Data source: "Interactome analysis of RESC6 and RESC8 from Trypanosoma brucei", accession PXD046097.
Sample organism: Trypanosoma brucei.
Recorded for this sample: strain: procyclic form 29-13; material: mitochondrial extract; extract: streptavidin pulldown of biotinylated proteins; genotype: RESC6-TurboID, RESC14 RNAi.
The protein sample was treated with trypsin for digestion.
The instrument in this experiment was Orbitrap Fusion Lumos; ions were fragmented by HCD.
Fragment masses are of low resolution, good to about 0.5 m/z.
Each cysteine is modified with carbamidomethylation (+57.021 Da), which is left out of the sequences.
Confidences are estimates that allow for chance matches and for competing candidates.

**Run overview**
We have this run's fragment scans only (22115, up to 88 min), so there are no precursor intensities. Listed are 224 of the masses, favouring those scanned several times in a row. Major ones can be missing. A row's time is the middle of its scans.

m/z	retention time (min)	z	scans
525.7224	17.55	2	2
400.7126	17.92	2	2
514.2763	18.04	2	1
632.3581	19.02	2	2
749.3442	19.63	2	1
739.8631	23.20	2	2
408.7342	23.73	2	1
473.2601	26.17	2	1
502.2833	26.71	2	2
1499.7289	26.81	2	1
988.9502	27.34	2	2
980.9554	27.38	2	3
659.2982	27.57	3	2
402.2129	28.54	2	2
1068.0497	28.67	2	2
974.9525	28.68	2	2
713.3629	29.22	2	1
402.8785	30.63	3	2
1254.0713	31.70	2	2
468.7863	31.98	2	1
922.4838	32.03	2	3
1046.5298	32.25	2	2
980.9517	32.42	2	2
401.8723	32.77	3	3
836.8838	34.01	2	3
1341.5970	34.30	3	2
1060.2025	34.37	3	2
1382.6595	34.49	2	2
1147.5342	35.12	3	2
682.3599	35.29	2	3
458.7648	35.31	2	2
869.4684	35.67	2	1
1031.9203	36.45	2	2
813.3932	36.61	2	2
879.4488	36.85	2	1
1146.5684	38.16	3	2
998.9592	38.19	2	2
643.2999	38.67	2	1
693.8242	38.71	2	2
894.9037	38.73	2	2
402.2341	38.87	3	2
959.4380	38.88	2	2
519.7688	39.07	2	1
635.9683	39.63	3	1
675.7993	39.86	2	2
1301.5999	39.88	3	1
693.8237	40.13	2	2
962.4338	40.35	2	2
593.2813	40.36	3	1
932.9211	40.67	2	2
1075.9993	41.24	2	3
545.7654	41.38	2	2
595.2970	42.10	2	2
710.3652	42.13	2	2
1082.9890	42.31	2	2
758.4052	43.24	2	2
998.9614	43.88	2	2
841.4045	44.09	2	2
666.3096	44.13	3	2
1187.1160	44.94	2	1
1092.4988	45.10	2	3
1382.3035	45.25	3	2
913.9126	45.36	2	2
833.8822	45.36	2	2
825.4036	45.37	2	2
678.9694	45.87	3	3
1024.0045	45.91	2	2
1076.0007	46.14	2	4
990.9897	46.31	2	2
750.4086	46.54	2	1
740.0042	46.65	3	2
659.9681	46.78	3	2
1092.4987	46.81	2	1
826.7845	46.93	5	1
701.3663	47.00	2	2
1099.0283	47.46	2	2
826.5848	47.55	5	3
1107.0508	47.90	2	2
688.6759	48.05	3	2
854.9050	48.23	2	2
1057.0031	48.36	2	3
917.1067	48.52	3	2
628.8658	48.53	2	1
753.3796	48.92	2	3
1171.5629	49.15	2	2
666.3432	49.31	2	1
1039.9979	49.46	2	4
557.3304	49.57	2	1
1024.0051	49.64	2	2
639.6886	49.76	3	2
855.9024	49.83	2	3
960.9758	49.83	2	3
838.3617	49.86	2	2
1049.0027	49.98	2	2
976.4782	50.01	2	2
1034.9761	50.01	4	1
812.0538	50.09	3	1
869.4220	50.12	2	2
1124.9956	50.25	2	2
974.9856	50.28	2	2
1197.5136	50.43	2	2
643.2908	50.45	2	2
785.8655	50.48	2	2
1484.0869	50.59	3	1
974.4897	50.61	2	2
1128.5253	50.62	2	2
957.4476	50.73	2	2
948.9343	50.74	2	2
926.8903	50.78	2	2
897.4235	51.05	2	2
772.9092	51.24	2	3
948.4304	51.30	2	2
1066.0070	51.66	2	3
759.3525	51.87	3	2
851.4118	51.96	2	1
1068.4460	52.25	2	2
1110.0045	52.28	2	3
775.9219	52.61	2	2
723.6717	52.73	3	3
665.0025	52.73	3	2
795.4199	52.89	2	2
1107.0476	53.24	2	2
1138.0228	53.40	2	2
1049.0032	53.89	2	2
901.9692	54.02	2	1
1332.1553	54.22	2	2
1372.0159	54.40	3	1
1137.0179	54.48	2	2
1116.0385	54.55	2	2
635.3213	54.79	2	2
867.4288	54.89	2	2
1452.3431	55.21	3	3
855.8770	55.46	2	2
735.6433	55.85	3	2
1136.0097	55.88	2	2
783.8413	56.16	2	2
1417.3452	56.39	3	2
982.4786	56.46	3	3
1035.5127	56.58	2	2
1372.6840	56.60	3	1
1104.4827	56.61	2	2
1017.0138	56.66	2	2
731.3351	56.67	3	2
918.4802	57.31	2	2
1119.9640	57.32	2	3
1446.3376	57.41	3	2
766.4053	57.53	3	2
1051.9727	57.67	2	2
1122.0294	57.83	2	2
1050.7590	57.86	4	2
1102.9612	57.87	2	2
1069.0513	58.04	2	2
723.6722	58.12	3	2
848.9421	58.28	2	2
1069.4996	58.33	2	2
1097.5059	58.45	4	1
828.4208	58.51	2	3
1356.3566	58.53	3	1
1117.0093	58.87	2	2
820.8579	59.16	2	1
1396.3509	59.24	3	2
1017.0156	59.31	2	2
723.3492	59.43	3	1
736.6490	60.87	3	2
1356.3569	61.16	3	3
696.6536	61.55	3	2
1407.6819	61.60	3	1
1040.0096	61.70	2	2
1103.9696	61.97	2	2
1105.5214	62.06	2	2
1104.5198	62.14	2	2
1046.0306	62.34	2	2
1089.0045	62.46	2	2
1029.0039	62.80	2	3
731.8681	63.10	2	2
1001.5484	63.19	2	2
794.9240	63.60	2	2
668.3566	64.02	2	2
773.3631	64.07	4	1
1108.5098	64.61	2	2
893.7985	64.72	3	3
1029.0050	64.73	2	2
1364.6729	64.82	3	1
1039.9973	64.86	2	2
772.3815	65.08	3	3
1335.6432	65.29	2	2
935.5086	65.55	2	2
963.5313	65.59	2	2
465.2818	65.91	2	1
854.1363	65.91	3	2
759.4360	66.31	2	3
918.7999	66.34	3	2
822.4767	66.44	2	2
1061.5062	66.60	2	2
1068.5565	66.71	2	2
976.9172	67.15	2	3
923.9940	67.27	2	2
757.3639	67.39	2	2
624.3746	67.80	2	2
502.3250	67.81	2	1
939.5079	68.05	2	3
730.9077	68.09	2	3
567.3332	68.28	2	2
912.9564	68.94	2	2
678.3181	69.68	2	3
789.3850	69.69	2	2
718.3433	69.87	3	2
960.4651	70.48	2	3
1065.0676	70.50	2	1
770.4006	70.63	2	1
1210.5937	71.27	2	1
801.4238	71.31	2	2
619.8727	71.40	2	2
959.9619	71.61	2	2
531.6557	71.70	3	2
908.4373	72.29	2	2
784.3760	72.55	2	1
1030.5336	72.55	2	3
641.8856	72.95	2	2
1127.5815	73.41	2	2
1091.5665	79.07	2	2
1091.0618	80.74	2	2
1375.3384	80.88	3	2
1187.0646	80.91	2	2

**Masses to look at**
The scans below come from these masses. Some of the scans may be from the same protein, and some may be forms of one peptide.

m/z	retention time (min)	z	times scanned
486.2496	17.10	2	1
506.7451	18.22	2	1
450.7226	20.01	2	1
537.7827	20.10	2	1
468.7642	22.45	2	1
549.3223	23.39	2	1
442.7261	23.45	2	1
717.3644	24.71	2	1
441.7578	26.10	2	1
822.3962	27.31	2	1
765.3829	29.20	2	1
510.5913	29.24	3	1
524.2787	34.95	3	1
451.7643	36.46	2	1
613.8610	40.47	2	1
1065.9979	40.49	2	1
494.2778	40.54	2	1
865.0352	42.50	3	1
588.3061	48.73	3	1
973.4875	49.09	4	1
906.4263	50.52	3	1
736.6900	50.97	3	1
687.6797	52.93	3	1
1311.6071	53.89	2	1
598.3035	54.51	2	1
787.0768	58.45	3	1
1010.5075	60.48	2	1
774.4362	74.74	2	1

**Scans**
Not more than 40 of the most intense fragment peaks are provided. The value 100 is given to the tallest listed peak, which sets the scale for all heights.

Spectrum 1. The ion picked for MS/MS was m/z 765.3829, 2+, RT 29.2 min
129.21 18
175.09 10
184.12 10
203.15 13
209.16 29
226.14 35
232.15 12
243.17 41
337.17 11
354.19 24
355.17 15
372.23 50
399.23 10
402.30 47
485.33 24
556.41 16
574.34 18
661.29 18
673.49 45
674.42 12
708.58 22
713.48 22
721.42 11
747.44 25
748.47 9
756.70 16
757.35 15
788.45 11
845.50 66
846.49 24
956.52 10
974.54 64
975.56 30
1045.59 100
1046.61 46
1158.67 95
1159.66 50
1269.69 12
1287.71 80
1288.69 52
Possible identities: {"NKELAEGDVGDAVGR": 0.99}
Protein: Uncharacterized protein (Tb11.47.0024, Q387C7)
Labelled peaks: 175.09: y1, 226.14: b2-NH3, 232.15: y2, 243.17: b2, 337.17: y7^2, 354.19: b3-H2O, 372.23: b3, 402.30: y4, 485.33: b4, 556.41: b5, 574.34: y6, 673.49: y7, 674.42: y7 13C, 708.58: y14^2, 756.70: precursor-H2O^2, 788.45: y8, 845.50: y9, 846.49: y9 13C, 956.52: b9, 974.54: y10, 975.56: y10 13C, 1045.59: y11, 1046.61: y11 13C, 1158.67: y12, 1159.66: y12 13C, 1269.69: y13-H2O, 1287.71: y13, 1288.69: y13 13C

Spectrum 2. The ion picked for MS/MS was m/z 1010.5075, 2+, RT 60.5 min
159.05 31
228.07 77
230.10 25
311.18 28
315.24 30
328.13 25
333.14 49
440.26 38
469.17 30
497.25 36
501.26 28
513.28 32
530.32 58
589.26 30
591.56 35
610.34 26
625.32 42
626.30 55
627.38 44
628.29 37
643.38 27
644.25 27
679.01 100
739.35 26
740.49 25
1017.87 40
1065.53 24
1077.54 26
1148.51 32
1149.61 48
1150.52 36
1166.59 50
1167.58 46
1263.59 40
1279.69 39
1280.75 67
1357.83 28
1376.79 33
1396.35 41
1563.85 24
Possible identities: no reliable match

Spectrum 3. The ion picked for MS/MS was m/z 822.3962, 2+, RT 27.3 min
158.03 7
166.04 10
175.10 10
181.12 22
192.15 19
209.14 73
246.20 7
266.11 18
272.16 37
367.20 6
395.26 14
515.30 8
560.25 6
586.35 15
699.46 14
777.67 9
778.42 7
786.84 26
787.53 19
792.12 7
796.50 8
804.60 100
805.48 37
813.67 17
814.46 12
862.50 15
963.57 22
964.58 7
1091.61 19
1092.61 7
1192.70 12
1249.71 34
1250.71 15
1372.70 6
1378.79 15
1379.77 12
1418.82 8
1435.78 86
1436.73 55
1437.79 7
Possible identities: {"AHGEGTQTYLANEPR": 0.99}
Protein: Phosphatidylinositol-4-phosphate 5-kinase related (TB927.1.740, Q4GZE4)
Labelled peaks: 158.03: y1-NH3, 175.10: y1, 181.12: a2, 192.15: b2-NH3, 209.14: b2, 266.11: b3, 272.16: y2, 367.20: a4, 395.26: b4, 515.30: y4, 586.35: y5, 699.46: y6, 786.84: y14^2, 813.67: precursor-H2O^2, 862.50: y7, 963.57: y8, 964.58: y8 13C, 1091.61: y9, 1092.61: y9 13C, 1192.70: y10, 1249.71: y11, 1250.71: y11 13C, 1372.70: b13, 1378.79: y12, 1379.77: y12 13C, 1418.82: y13-NH3, 1435.78: y13, 1436.73: y13 13C

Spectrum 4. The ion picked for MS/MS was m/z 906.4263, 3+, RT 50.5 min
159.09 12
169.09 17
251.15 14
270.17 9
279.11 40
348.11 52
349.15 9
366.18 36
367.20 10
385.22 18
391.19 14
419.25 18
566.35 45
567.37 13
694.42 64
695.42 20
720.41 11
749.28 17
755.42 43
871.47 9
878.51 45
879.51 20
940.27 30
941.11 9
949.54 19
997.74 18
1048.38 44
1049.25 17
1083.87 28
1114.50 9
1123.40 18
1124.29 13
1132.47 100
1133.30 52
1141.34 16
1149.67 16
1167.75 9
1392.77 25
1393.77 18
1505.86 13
Possible identities: none found

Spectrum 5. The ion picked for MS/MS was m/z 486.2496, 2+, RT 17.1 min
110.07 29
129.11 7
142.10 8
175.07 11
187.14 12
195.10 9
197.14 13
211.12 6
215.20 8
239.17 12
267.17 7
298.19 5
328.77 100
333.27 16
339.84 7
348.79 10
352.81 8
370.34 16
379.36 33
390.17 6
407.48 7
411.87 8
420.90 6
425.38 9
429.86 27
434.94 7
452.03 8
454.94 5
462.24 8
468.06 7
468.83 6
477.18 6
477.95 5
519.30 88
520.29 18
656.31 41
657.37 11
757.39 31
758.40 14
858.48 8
Possible identities: {"LTTHGEASR": 0.99}
Protein: Uncharacterized protein (Tb07.26A24.630, Q57X78)
Labelled peaks: 110.07: imm. H, 175.07: y1, 187.14: a2, 197.14: b2-H2O, 215.20: b2, 298.19: b3-H2O, 328.77: y6^2, 333.27: y3, 370.34: y7-H2O^2, 379.36: y7^2, 420.90: y8-H2O^2, 429.86: y8^2, 462.24: y4, 477.18: precursor-H2O^2, 519.30: y5, 520.29: y5 13C, 656.31: y6, 657.37: y6 13C, 757.39: y7, 758.40: y7 13C, 858.48: y8

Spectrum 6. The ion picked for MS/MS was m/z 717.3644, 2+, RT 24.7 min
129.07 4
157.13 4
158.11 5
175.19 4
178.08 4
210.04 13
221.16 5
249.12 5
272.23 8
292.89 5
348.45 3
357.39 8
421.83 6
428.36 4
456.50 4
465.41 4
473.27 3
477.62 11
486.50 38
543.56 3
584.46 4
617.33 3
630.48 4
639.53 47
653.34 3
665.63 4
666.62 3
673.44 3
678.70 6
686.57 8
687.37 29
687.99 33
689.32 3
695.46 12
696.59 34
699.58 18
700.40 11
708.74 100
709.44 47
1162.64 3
Possible identities: {"TFVDEEERRPR": 0.99}
Protein: RNA editing complex protein MP63 (Tb10.6k15.2310, Q38AE3)
Labelled peaks: 157.13: y1-H2O, 158.11: y1-NH3, 175.19: y1, 221.16: a2, 249.12: b2, 272.23: y2, 357.39: y5^2, 421.83: y6^2, 428.36: y3, 477.62: y7-H2O^2, 486.50: y7^2, 584.46: y4, 695.46: y5-H2O, 708.74: precursor-H2O^2, 1162.64: b9

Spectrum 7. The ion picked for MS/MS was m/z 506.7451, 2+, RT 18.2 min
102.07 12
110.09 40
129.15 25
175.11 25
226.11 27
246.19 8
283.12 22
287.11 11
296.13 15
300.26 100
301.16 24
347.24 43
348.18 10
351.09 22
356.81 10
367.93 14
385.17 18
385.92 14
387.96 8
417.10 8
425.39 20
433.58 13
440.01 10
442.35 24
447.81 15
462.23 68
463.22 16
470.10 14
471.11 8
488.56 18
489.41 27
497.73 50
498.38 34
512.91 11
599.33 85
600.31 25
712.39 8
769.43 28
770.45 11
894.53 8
Possible identities: {"ENGLHDTAR": 0.99}
Protein: Uncharacterized protein (Tb11.47.0024, Q387C7)
Labelled peaks: 102.07: a1, 110.09: imm. H, 175.11: y1, 226.11: b2-H2O, 246.19: y2, 283.12: b3-H2O, 300.26: y5^2, 301.16: b3, 347.24: y3, 356.81: y6^2, 385.17: y7^2, 442.35: y8^2, 462.23: y4, 463.22: y4 13C, 497.73: precursor-H2O^2, 599.33: y5, 600.31: y5 13C, 712.39: y6, 769.43: y7, 770.45: y7 13C

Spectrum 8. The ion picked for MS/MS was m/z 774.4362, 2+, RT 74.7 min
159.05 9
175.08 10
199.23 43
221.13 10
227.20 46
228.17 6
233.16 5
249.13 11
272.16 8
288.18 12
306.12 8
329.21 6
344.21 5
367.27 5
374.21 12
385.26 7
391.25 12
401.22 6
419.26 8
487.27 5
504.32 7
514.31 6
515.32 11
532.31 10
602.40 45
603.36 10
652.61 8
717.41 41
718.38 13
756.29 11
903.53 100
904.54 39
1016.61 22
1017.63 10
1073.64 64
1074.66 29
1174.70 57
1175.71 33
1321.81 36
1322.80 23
Possible identities: {"LLFTGIWDSGALVR": 0.99}
Protein: Phosphatidylinositol-4-phosphate 5-kinase related (TB927.1.740, Q4GZE4)
Labelled peaks: 159.05: imm. W, 175.08: y1, 199.23: a2, 227.20: b2, 374.21: b3, 504.32: a5, 514.31: b5-H2O, 515.32: y5, 532.31: b5, 602.40: y6, 603.36: y6 13C, 652.61: y12-H2O^2, 717.41: y7, 718.38: y7 13C, 903.53: y8, 904.54: y8 13C, 1016.61: y9, 1017.63: y9 13C, 1073.64: y10, 1074.66: y10 13C, 1174.70: y11, 1175.71: y11 13C, 1321.81: y12, 1322.80: y12 13C

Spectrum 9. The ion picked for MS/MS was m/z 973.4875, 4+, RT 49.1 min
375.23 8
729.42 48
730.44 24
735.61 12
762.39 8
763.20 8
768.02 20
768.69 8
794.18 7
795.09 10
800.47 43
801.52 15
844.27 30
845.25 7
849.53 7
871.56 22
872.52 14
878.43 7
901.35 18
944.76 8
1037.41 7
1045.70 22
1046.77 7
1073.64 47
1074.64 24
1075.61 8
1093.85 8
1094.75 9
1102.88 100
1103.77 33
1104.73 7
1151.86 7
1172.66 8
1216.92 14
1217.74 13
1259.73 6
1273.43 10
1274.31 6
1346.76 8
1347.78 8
Possible identities: {"IICGTHGAGIVAHQTAVNSSDNPMLSSVTTAAPAADLSR": 0.90}
Protein: Uncharacterized protein (Tb11.47.0024, Q387C7)
Labelled peaks: 375.23: y3, 729.42: y7, 730.44: y7 13C, 735.61: b22^3, 768.02: b23^3, 800.47: y8, 801.52: y8 13C, 844.27: b17^2, 849.53: b9-H2O, 871.56: y9, 872.52: y9 13C, 944.76: b19^2, 1045.70: b21^2, 1073.64: y11, 1074.64: y11 13C, 1102.88: b22^2 or y22^2, 1172.66: y12, 1216.92: b24^2, 1259.73: y13, 1273.43: b25^2, 1346.76: y14, 1347.78: y14 13C

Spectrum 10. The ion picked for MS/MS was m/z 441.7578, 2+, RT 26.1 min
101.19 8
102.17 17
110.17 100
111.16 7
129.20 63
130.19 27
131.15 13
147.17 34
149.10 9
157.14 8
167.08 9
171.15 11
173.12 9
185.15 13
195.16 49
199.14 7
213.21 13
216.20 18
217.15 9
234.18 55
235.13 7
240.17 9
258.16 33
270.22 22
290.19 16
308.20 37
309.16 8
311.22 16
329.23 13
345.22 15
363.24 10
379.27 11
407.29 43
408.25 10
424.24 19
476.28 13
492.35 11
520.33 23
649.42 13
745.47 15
Possible identities: {"HGIVLESK": 0.99}
Protein: RNA editing complex protein MP63 (Tb10.6k15.2310, Q38AE3)
Labelled peaks: 129.20: y1-H2O, 147.17: y1, 167.08: a2, 195.16: b2, 216.20: y2-H2O, 234.18: y2, 290.19: b3-H2O, 308.20: b3, 345.22: y3-H2O or y6^2, 363.24: y3, 379.27: a4, 407.29: b4, 408.25: b4 13C, 476.28: y4, 492.35: a5, 520.33: b5, 649.42: b6, 745.47: y7

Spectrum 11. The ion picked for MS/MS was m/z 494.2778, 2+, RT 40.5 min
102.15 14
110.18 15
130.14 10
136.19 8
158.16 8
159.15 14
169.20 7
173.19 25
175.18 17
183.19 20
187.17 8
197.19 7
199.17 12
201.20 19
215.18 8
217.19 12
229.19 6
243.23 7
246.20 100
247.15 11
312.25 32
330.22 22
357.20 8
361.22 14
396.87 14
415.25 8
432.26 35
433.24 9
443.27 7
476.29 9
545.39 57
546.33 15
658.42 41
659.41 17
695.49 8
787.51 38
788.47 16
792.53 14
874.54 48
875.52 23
Possible identities: {"LSELLADAR": 0.99}
Protein: Uncharacterized protein (Tb11.47.0024, Q387C7)
Labelled peaks: 158.16: y1-NH3, 173.19: a2, 175.18: y1, 183.19: b2-H2O, 201.20: b2, 229.19: y2-NH3, 246.20: y2, 312.25: b3-H2O, 330.22: b3, 361.22: y3, 432.26: y4, 433.24: y4 13C, 443.27: b4, 545.39: y5, 546.33: y5 13C, 658.42: y6, 659.41: y6 13C, 787.51: y7, 788.47: y7 13C, 874.54: y8, 875.52: y8 13C

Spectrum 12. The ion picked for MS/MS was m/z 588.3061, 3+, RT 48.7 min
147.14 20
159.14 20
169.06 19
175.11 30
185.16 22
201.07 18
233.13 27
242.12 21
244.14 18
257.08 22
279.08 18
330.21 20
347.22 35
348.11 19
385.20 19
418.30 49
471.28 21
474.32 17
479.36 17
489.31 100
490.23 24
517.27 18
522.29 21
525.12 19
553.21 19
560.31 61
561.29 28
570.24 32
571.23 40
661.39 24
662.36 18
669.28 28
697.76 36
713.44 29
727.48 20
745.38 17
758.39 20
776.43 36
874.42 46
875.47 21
Possible identities: {"KLGVDMTELDTAAAATR": 0.99}
Protein: Uncharacterized protein (Tb11.47.0024, Q387C7)
Labelled peaks: 175.11: y1, 242.12: b2, 257.08: b5^2, 330.21: y3-NH3, 347.22: y3, 418.30: y4, 471.28: y5-H2O, 489.31: y5, 490.23: y5 13C, 560.31: y6, 561.29: y6 13C, 661.39: y7, 727.48: b7-H2O, 745.38: b7, 758.39: y8-H2O, 776.43: y8, 874.42: b8, 875.47: b8 13C

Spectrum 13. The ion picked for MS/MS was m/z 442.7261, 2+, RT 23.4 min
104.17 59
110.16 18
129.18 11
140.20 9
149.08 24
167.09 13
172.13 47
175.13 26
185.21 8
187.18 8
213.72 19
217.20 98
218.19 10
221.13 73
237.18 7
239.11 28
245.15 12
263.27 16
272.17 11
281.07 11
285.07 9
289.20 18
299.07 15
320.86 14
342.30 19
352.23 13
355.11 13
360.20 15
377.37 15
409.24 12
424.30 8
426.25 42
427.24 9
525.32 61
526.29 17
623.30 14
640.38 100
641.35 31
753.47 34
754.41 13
Possible identities: {"MLDVHNR": 0.99}
Protein: Uncharacterized protein (Tb11.47.0024, Q387C7)
Labelled peaks: 110.16: imm. H, 175.13: y1, 217.20: a2, 245.15: b2, 263.27: y4^2, 272.17: y2-NH3, 289.20: y2, 320.86: y5^2, 360.20: b3, 377.37: y6^2, 409.24: y3-NH3, 426.25: y3, 427.24: y3 13C, 525.32: y4, 526.29: y4 13C, 623.30: y5-NH3, 640.38: y5, 641.35: y5 13C, 753.47: y6, 754.41: y6 13C

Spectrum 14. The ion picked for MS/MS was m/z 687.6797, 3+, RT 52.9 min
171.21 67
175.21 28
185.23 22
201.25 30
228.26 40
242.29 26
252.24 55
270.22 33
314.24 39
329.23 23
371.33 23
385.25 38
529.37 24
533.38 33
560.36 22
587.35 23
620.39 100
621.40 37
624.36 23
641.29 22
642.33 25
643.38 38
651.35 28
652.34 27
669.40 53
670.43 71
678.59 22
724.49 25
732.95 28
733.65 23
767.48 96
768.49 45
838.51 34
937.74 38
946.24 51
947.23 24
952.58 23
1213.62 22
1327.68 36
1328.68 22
Possible identities: {"AVAEILHNSSSNAFSNMLR": 0.99}
Protein: Uncharacterized protein (Tb11.47.0024, Q387C7)
Labelled peaks: 171.21: b2, 175.21: y1, 242.29: b3, 270.22: y2-H2O, 371.33: b4, 533.38: y4, 620.39: y5, 621.40: y5 13C, 732.95: y13^2, 767.48: y6, 768.49: y6 13C, 838.51: y7, 946.24: y17^2, 952.58: y8, 1213.62: y11, 1327.68: y12, 1328.68: y12 13C

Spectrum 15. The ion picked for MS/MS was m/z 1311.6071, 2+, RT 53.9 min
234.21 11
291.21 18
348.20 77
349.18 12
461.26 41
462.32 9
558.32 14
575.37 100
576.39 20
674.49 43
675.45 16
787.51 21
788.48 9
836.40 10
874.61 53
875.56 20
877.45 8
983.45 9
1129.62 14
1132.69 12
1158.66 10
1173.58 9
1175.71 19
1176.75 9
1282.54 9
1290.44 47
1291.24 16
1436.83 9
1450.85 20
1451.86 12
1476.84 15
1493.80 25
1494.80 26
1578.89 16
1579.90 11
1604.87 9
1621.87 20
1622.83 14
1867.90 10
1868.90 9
Possible identities: {"FSSCGGGGGSFGAGGGFGSR(cit)SLVNLGGSK": 0.35}
Protein: Keratin, type II cytoskeletal 1 (KRT1, P04264, Homo sapiens) (or a close relative), a common contaminant, if the peptide is right
Labelled peaks: 234.21: y2, 291.21: y3, 348.20: y4, 461.26: y5, 462.32: y5 13C, 558.32: y6-NH3, 575.37: y6, 576.39: y6 13C, 674.49: y7, 675.45: y7 13C, 787.51: y8, 788.48: y8 13C, 836.40: b10-H2O, 874.61: y9, 875.56: y9 13C, 983.45: b11-H2O, 1129.62: b13, 1158.66: y12-NH3, 1175.71: y12, 1176.75: y12 13C, 1282.54: b16-H2O, 1436.83: y15, 1476.84: y16-NH3, 1493.80: y16, 1494.80: y16 13C, 1604.87: y18-NH3, 1621.87: y18, 1622.83: y18 13C

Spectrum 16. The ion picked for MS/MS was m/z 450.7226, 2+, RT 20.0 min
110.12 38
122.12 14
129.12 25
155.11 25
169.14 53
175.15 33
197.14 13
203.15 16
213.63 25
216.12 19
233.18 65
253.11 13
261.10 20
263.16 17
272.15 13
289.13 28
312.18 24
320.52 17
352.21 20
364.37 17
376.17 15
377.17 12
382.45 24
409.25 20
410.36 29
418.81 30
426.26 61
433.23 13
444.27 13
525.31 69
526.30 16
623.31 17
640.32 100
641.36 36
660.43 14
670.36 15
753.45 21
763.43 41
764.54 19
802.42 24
Compared with scan 13, this peptide measures about 15.99 Da heavier. The peaks in common include scan 13's y1, y2, y3, y4, y4^2, y5 and y6. Moved by the same mass: that scan's b2 to 261.10, b3 to 376.17.
Possible identities: {"M(ox)LDVHNR": 0.99}
Protein: Uncharacterized protein (Tb11.47.0024, Q387C7)
Labelled peaks: 110.12: imm. H, 175.15: y1, 233.18: a2, 261.10: b2, 263.16: y4^2, 272.15: y2-NH3, 289.13: y2, 376.17: b3, 409.25: y3-NH3, 426.26: y3, 525.31: y4, 526.30: y4 13C, 623.31: y5-NH3, 640.32: y5, 641.36: y5 13C, 753.45: y6

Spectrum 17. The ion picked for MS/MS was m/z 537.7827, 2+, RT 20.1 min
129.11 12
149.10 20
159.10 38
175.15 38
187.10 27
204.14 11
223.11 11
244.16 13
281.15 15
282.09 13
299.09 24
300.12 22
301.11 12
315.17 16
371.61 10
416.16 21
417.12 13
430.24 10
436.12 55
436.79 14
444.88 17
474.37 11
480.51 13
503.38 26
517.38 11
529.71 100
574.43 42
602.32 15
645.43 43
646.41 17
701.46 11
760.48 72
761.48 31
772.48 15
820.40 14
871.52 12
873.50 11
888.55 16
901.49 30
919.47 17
Possible identities: {"DAQDAASLRK": 0.99}
Protein: Uncharacterized protein (Tb07.26A24.630, Q57X78)
Labelled peaks: 129.11: y1-H2O, 159.10: a2, 187.10: b2, 315.17: b3, 430.24: b4, 444.88: y8^2, 480.51: y9^2, 503.38: y4, 529.71: precursor-NH3^2, 574.43: y5, 645.43: y6, 646.41: y6 13C, 760.48: y7, 761.48: y7 13C, 772.48: b8, 871.52: y8-NH3, 888.55: y8

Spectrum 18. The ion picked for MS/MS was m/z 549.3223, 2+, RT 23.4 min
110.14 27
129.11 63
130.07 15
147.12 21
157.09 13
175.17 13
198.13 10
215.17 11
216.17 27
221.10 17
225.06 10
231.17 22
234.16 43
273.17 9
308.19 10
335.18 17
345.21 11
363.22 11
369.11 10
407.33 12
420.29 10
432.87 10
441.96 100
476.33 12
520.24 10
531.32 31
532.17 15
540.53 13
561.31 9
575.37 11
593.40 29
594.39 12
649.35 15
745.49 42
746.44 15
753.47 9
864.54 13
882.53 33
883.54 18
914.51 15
Compared with scan 10, this peptide measures about 215.13 Da heavier. The peaks in common include scan 10's y1, y2, y3, y4 and y7. Shifted by that mass: that scan's b6 to 864.54 (b8 here).
Possible identities: {"SKHGIVLESK": 0.99}
Protein: RNA editing complex protein MP63 (Tb10.6k15.2310, Q38AE3)
Labelled peaks: 110.14: imm. H, 129.11: y1-H2O, 147.12: y1, 198.13: b2-H2O, 216.17: b2, 234.16: y2, 335.18: b3-H2O, 345.21: y3-H2O or y6^2, 363.22: y3, 432.87: b8^2 or y8-H2O^2, 441.96: y8^2, 476.33: y4, 540.53: precursor-H2O^2, 575.37: y5, 745.49: y7, 746.44: y7 13C, 864.54: b8, 882.53: y8, 883.54: y8 13C

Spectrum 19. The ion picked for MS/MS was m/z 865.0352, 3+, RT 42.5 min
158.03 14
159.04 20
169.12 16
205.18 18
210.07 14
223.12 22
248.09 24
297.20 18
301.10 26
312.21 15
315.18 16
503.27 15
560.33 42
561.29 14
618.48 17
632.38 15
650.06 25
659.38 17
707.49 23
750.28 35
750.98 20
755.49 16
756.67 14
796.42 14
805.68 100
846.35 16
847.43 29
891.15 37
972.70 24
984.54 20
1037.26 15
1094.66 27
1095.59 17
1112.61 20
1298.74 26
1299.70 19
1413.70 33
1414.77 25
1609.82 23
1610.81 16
Possible identities: {"GTCSDEYGNPVDWQDNHELQTK": 0.99}
Protein: Phosphatidylinositol-4-phosphate 5-kinase related (TB927.1.740, Q4GZE4)
Labelled peaks: 248.09: y2, 301.10: b3-H2O, 503.27: b5-H2O, 618.48: y5, 632.38: b6-H2O, 650.06: y10^2 or b6, 707.49: y11^2, 755.49: y6, 796.42: b14-H2O^2 or y13-H2O^2, 805.68: y13^2 or b14^2, 846.35: y21^3, 891.15: y15^2, 972.70: y16^2, 984.54: y8, 1037.26: y17^2, 1094.66: y18^2 or y9-H2O, 1112.61: y9, 1298.74: y10, 1299.70: y10 13C, 1413.70: y11, 1414.77: y11 13C, 1609.82: y13 or b14

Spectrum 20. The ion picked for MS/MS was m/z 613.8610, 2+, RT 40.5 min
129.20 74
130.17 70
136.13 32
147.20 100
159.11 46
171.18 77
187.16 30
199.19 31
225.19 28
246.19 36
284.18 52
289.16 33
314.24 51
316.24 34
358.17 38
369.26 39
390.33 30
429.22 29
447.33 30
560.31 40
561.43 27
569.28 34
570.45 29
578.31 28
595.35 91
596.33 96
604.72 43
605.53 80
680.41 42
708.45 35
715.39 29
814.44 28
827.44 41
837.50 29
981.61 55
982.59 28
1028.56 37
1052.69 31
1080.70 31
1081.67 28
Possible identities: {"RPDLLLEGSVK": 0.99}
Protein: Phosphatidylinositol-4-phosphate 5-kinase related (TB927.1.740, Q4GZE4)
Labelled peaks: 129.20: a1, 147.20: y1, 246.19: y2, 369.26: b3, 390.33: y4, 578.31: b5-NH3, 595.35: b5, 604.72: precursor-H2O^2, 708.45: b6, 837.50: b7, 981.61: b9, 982.59: b9 13C, 1080.70: b10

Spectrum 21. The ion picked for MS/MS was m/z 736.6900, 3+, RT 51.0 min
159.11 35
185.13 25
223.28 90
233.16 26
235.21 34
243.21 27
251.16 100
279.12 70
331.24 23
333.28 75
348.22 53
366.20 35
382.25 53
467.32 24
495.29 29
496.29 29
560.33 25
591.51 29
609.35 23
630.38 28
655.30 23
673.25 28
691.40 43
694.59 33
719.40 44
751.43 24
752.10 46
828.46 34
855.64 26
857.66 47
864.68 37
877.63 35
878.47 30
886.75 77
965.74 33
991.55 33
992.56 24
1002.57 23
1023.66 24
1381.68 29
Possible identities: {"FPHIPDPVTNVYHGDADWK": 0.90}
Protein: Uncharacterized protein (Tb11.01.3490, Q383B8)
Labelled peaks: 159.11: imm. W, 333.28: y2, 382.25: b3, 467.32: a4, 495.29: b4, 609.35: b11^2, 691.40: y6, 751.43: y13^2, 828.46: y7, 857.66: y15^2, 991.55: y8, 992.56: y8 13C

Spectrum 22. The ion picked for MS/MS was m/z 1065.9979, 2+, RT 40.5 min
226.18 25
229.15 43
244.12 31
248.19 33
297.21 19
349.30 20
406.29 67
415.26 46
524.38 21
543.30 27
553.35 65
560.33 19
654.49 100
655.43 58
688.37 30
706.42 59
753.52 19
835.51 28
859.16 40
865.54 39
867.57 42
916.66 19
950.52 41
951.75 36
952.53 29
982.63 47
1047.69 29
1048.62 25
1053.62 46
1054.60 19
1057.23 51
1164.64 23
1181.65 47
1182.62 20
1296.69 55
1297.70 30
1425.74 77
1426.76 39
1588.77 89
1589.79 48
Possible identities: {"LDADKYEDQADNVTFGTTK": 0.99}
Protein: Uncharacterized protein (Tb11.47.0024, Q387C7)
Labelled peaks: 229.15: b2, 248.19: y2, 349.30: y3, 406.29: y4, 415.26: b4, 543.30: b5, 553.35: y5, 654.49: y6, 688.37: b6-H2O, 706.42: b6, 753.52: y7, 835.51: b7, 859.16: y15^2, 867.57: y8, 916.66: y16^2, 950.52: b8, 982.63: y9, 1053.62: y10, 1054.60: y10 13C, 1057.23: precursor-H2O^2, 1164.64: y11-NH3, 1181.65: y11, 1182.62: y11 13C, 1296.69: y12, 1297.70: y12 13C, 1425.74: y13, 1426.76: y13 13C, 1588.77: y14, 1589.79: y14 13C

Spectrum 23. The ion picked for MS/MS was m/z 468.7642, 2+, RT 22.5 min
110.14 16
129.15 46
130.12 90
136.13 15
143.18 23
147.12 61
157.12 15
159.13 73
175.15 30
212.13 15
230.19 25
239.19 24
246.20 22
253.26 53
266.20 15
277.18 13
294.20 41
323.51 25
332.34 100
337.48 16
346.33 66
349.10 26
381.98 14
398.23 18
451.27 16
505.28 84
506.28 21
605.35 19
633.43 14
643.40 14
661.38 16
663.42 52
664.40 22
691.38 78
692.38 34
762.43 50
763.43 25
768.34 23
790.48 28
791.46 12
Possible identities: {"RHPNWVK": 0.98}
Protein: Uncharacterized protein (Tb11.47.0024, Q387C7)
Labelled peaks: 110.14: imm. H, 129.15: a1, 130.12: y1-NH3, 147.12: y1, 159.13: imm. W, 246.20: y2, 253.26: b4^2, 266.20: a2, 277.18: b2-NH3, 294.20: b2, 346.33: b5^2, 505.28: b4, 506.28: b4 13C, 643.40: y5, 691.38: b5, 692.38: b5 13C, 790.48: b6, 791.46: b6 13C

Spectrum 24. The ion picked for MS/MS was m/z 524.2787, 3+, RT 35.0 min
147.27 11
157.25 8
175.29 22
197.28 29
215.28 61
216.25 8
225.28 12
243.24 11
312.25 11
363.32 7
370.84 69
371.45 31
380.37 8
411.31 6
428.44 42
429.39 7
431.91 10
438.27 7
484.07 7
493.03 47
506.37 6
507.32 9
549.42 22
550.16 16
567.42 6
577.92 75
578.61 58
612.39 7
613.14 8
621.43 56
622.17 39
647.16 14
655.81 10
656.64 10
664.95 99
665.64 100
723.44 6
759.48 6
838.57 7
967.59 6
Possible identities: {"ELSSGLEDGVRPGVR": 0.99}
Protein: Uncharacterized protein (Tb11.47.0024, Q387C7)
Labelled peaks: 157.25: y1-H2O, 175.29: y1, 215.28: a2, 225.28: b2-H2O, 243.24: b2, 312.25: b3-H2O, 370.84: y7^2, 411.31: y4-NH3, 428.44: y4, 429.39: y4 13C, 484.07: y9-H2O^2, 493.03: y9^2, 549.42: y10^2, 567.42: y5-NH3, 577.92: y11^2, 664.95: y13^2, 838.57: y8-NH3, 967.59: y9-NH3

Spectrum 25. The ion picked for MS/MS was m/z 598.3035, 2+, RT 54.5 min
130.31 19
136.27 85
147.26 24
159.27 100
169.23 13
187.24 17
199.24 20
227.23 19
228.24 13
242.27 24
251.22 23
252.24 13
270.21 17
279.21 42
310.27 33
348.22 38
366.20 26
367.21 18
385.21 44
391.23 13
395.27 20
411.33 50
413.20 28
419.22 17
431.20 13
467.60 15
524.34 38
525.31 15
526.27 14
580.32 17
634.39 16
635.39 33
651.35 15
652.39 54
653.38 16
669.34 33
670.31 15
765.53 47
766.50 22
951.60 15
Possible identities: {"EDWLQITYK": 0.99}
Protein: Uncharacterized protein (Tb07.26A24.630, Q57X78)
Labelled peaks: 136.27: imm. Y, 147.26: y1, 159.27: imm. W, 227.23: b2-H2O, 310.27: y2, 411.33: y3, 413.20: b3-H2O, 431.20: b3, 524.34: y4, 525.31: y4 13C, 634.39: y5-H2O, 635.39: y5-NH3, 652.39: y5, 653.38: y5 13C, 765.53: y6, 766.50: y6 13C, 951.60: y7

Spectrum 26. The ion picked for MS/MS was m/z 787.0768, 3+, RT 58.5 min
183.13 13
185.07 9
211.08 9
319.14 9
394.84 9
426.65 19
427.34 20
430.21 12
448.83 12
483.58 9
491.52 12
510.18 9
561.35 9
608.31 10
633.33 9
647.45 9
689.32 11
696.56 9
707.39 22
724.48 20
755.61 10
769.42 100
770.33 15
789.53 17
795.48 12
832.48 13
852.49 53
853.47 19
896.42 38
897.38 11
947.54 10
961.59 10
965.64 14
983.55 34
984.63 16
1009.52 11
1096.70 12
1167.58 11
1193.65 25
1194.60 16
Possible identities: {"EEPLKAPVTPFGQLPM(ox)FGQTR": 0.60}
Protein: RNA editing complex protein MP63 (Tb10.6k15.2310, Q38AE3), if the peptide is right
Labelled peaks: 483.58: b9^2 or y8^2, 608.31: y5, 755.61: y6, 852.49: y7, 853.47: y7 13C, 947.54: y8-H2O or b9-H2O, 965.64: y8 or b9

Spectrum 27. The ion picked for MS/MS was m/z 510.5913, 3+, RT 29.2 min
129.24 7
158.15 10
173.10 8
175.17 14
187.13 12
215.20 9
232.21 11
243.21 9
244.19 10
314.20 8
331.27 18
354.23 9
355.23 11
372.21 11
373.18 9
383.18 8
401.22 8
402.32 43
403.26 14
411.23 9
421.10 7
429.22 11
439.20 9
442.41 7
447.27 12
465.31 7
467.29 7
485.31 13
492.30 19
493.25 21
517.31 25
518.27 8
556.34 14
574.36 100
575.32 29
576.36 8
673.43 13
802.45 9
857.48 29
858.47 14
The same neutral mass as scan 1, in a different charge state and at about the same time. Shared peaks include scan 1's b2, b3, b4, y1, y2, y4, y6 and y7.
Possible identities: {"NKELAEGDVGDAVGR": 0.99}
Protein: Uncharacterized protein (Tb11.47.0024, Q387C7)
Labelled peaks: 158.15: y1-NH3, 175.17: y1, 215.20: a2 or y2-NH3, 232.21: y2, 243.21: b2, 314.20: y3-NH3, 331.27: y3, 354.23: b3-H2O, 355.23: b3-NH3, 372.21: b3, 402.32: y4, 403.26: y4 13C, 429.22: b8^2, 467.29: b4-H2O, 485.31: b4, 517.31: y5, 518.27: y5 13C, 556.34: b5 or y6-H2O, 574.36: y6, 575.32: y6 13C, 673.43: y7, 857.48: b8, 858.47: b8 13C

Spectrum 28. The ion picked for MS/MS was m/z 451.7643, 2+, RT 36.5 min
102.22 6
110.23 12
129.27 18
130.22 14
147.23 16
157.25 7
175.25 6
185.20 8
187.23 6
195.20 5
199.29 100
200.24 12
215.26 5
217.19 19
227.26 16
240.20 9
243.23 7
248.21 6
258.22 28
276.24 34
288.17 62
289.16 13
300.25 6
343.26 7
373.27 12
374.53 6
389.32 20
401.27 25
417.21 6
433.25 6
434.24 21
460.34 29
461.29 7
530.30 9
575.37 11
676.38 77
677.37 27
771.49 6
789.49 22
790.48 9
Possible identities: {"IITDALEK": 0.99}
Protein: Uncharacterized protein (Tb11.47.0024, Q387C7)
Labelled peaks: 147.23: y1, 199.29: a2, 227.26: b2, 258.22: y2-H2O, 276.24: y2, 288.17: y5^2, 300.25: a3, 389.32: y3, 460.34: y4, 461.29: y4 13C, 575.37: y5, 676.38: y6, 677.37: y6 13C, 771.49: y7-H2O, 789.49: y7, 790.48: y7 13C

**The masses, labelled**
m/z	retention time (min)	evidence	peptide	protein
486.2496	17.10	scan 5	LTTHGEASR	Tb07.26A24.630
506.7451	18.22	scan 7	ENGLHDTAR	Uncharacterized protein (Q387C7)
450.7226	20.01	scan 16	M(ox)LDVHNR	Uncharacterized protein (Q387C7)
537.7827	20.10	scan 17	DAQDAASLRK	Tb07.26A24.630
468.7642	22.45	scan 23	RHPNWVK	Uncharacterized protein (Q387C7)
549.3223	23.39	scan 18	SKHGIVLESK	RNA editing complex protein MP63 (Q38AE3)
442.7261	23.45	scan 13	MLDVHNR	Uncharacterized protein (Q387C7)
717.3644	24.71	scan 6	TFVDEEERRPR	RNA editing complex protein MP63 (Q38AE3)
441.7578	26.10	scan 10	HGIVLESK	RNA editing complex protein MP63 (Q38AE3)
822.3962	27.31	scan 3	AHGEGTQTYLANEPR	TB927.1.740
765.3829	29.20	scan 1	NKELAEGDVGDAVGR	Uncharacterized protein (Q387C7)
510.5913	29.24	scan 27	NKELAEGDVGDAVGR	Uncharacterized protein (Q387C7)
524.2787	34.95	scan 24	ELSSGLEDGVRPGVR	Uncharacterized protein (Q387C7)
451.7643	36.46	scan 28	IITDALEK	Uncharacterized protein (Q387C7)
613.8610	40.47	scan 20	RPDLLLEGSVK	TB927.1.740
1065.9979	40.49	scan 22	LDADKYEDQADNVTFGTTK	Uncharacterized protein (Q387C7)
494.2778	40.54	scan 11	LSELLADAR	Uncharacterized protein (Q387C7)
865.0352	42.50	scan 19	GTCSDEYGNPVDWQDNHELQTK	TB927.1.740
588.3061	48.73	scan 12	KLGVDMTELDTAAAATR	Uncharacterized protein (Q387C7)
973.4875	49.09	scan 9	IICGTHGAGIVAHQTAVNSSDNPMLSSVTTAAPAADLSR	Uncharacterized protein (Q387C7)
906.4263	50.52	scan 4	no label	-
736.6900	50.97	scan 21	FPHIPDPVTNVYHGDADWK	Uncharacterized protein (Q383B8)
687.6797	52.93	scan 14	AVAEILHNSSSNAFSNMLR	Uncharacterized protein (Q387C7)
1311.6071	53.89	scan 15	FSSCGGGGGSFGAGGGFGSR(cit)SLVNLGGSK (only a guess)	KRT1 of Homo sapiens (or a close relative), a contaminant, if the peptide is right
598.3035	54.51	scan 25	EDWLQITYK	Tb07.26A24.630
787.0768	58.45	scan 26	EEPLKAPVTPFGQLPM(ox)FGQTR (uncertain)	RNA editing complex protein MP63 (Q38AE3), if the peptide is right
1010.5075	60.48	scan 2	no label	-
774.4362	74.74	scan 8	LLFTGIWDSGALVR	TB927.1.740

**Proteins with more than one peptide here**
- Scans 1, 7, 9, 11, 12, 13, 14, 16, 22, 23, 24, 27 and 28: 11 peptides of Uncharacterized protein (Tb11.47.0024, Q387C7). These scans cover residues 37-75, 217-224, 343-357, 379-406, 417-431, 567-583, 608-614, 697-703 and 748-775 of its 874 residues.
- Scans 3, 8, 19 and 20: 4 peptides of Phosphatidylinositol-4-phosphate 5-kinase related (TB927.1.740, Q4GZE4). These scans cover residues 28-38 and 217-267 of its 435 residues.
- Scans 5, 17 and 25: 3 peptides of Uncharacterized protein (Tb07.26A24.630, Q57X78). These scans cover residues 137-145, 195-203 and 257-266 of its 275 residues.
- Scans 6, 10 and 18: 3 peptides of RNA editing complex protein MP63 (Tb10.6k15.2310, Q38AE3). These scans cover residues 118-128 and 429-438 of its 587 residues. Scan 26 may belong here too.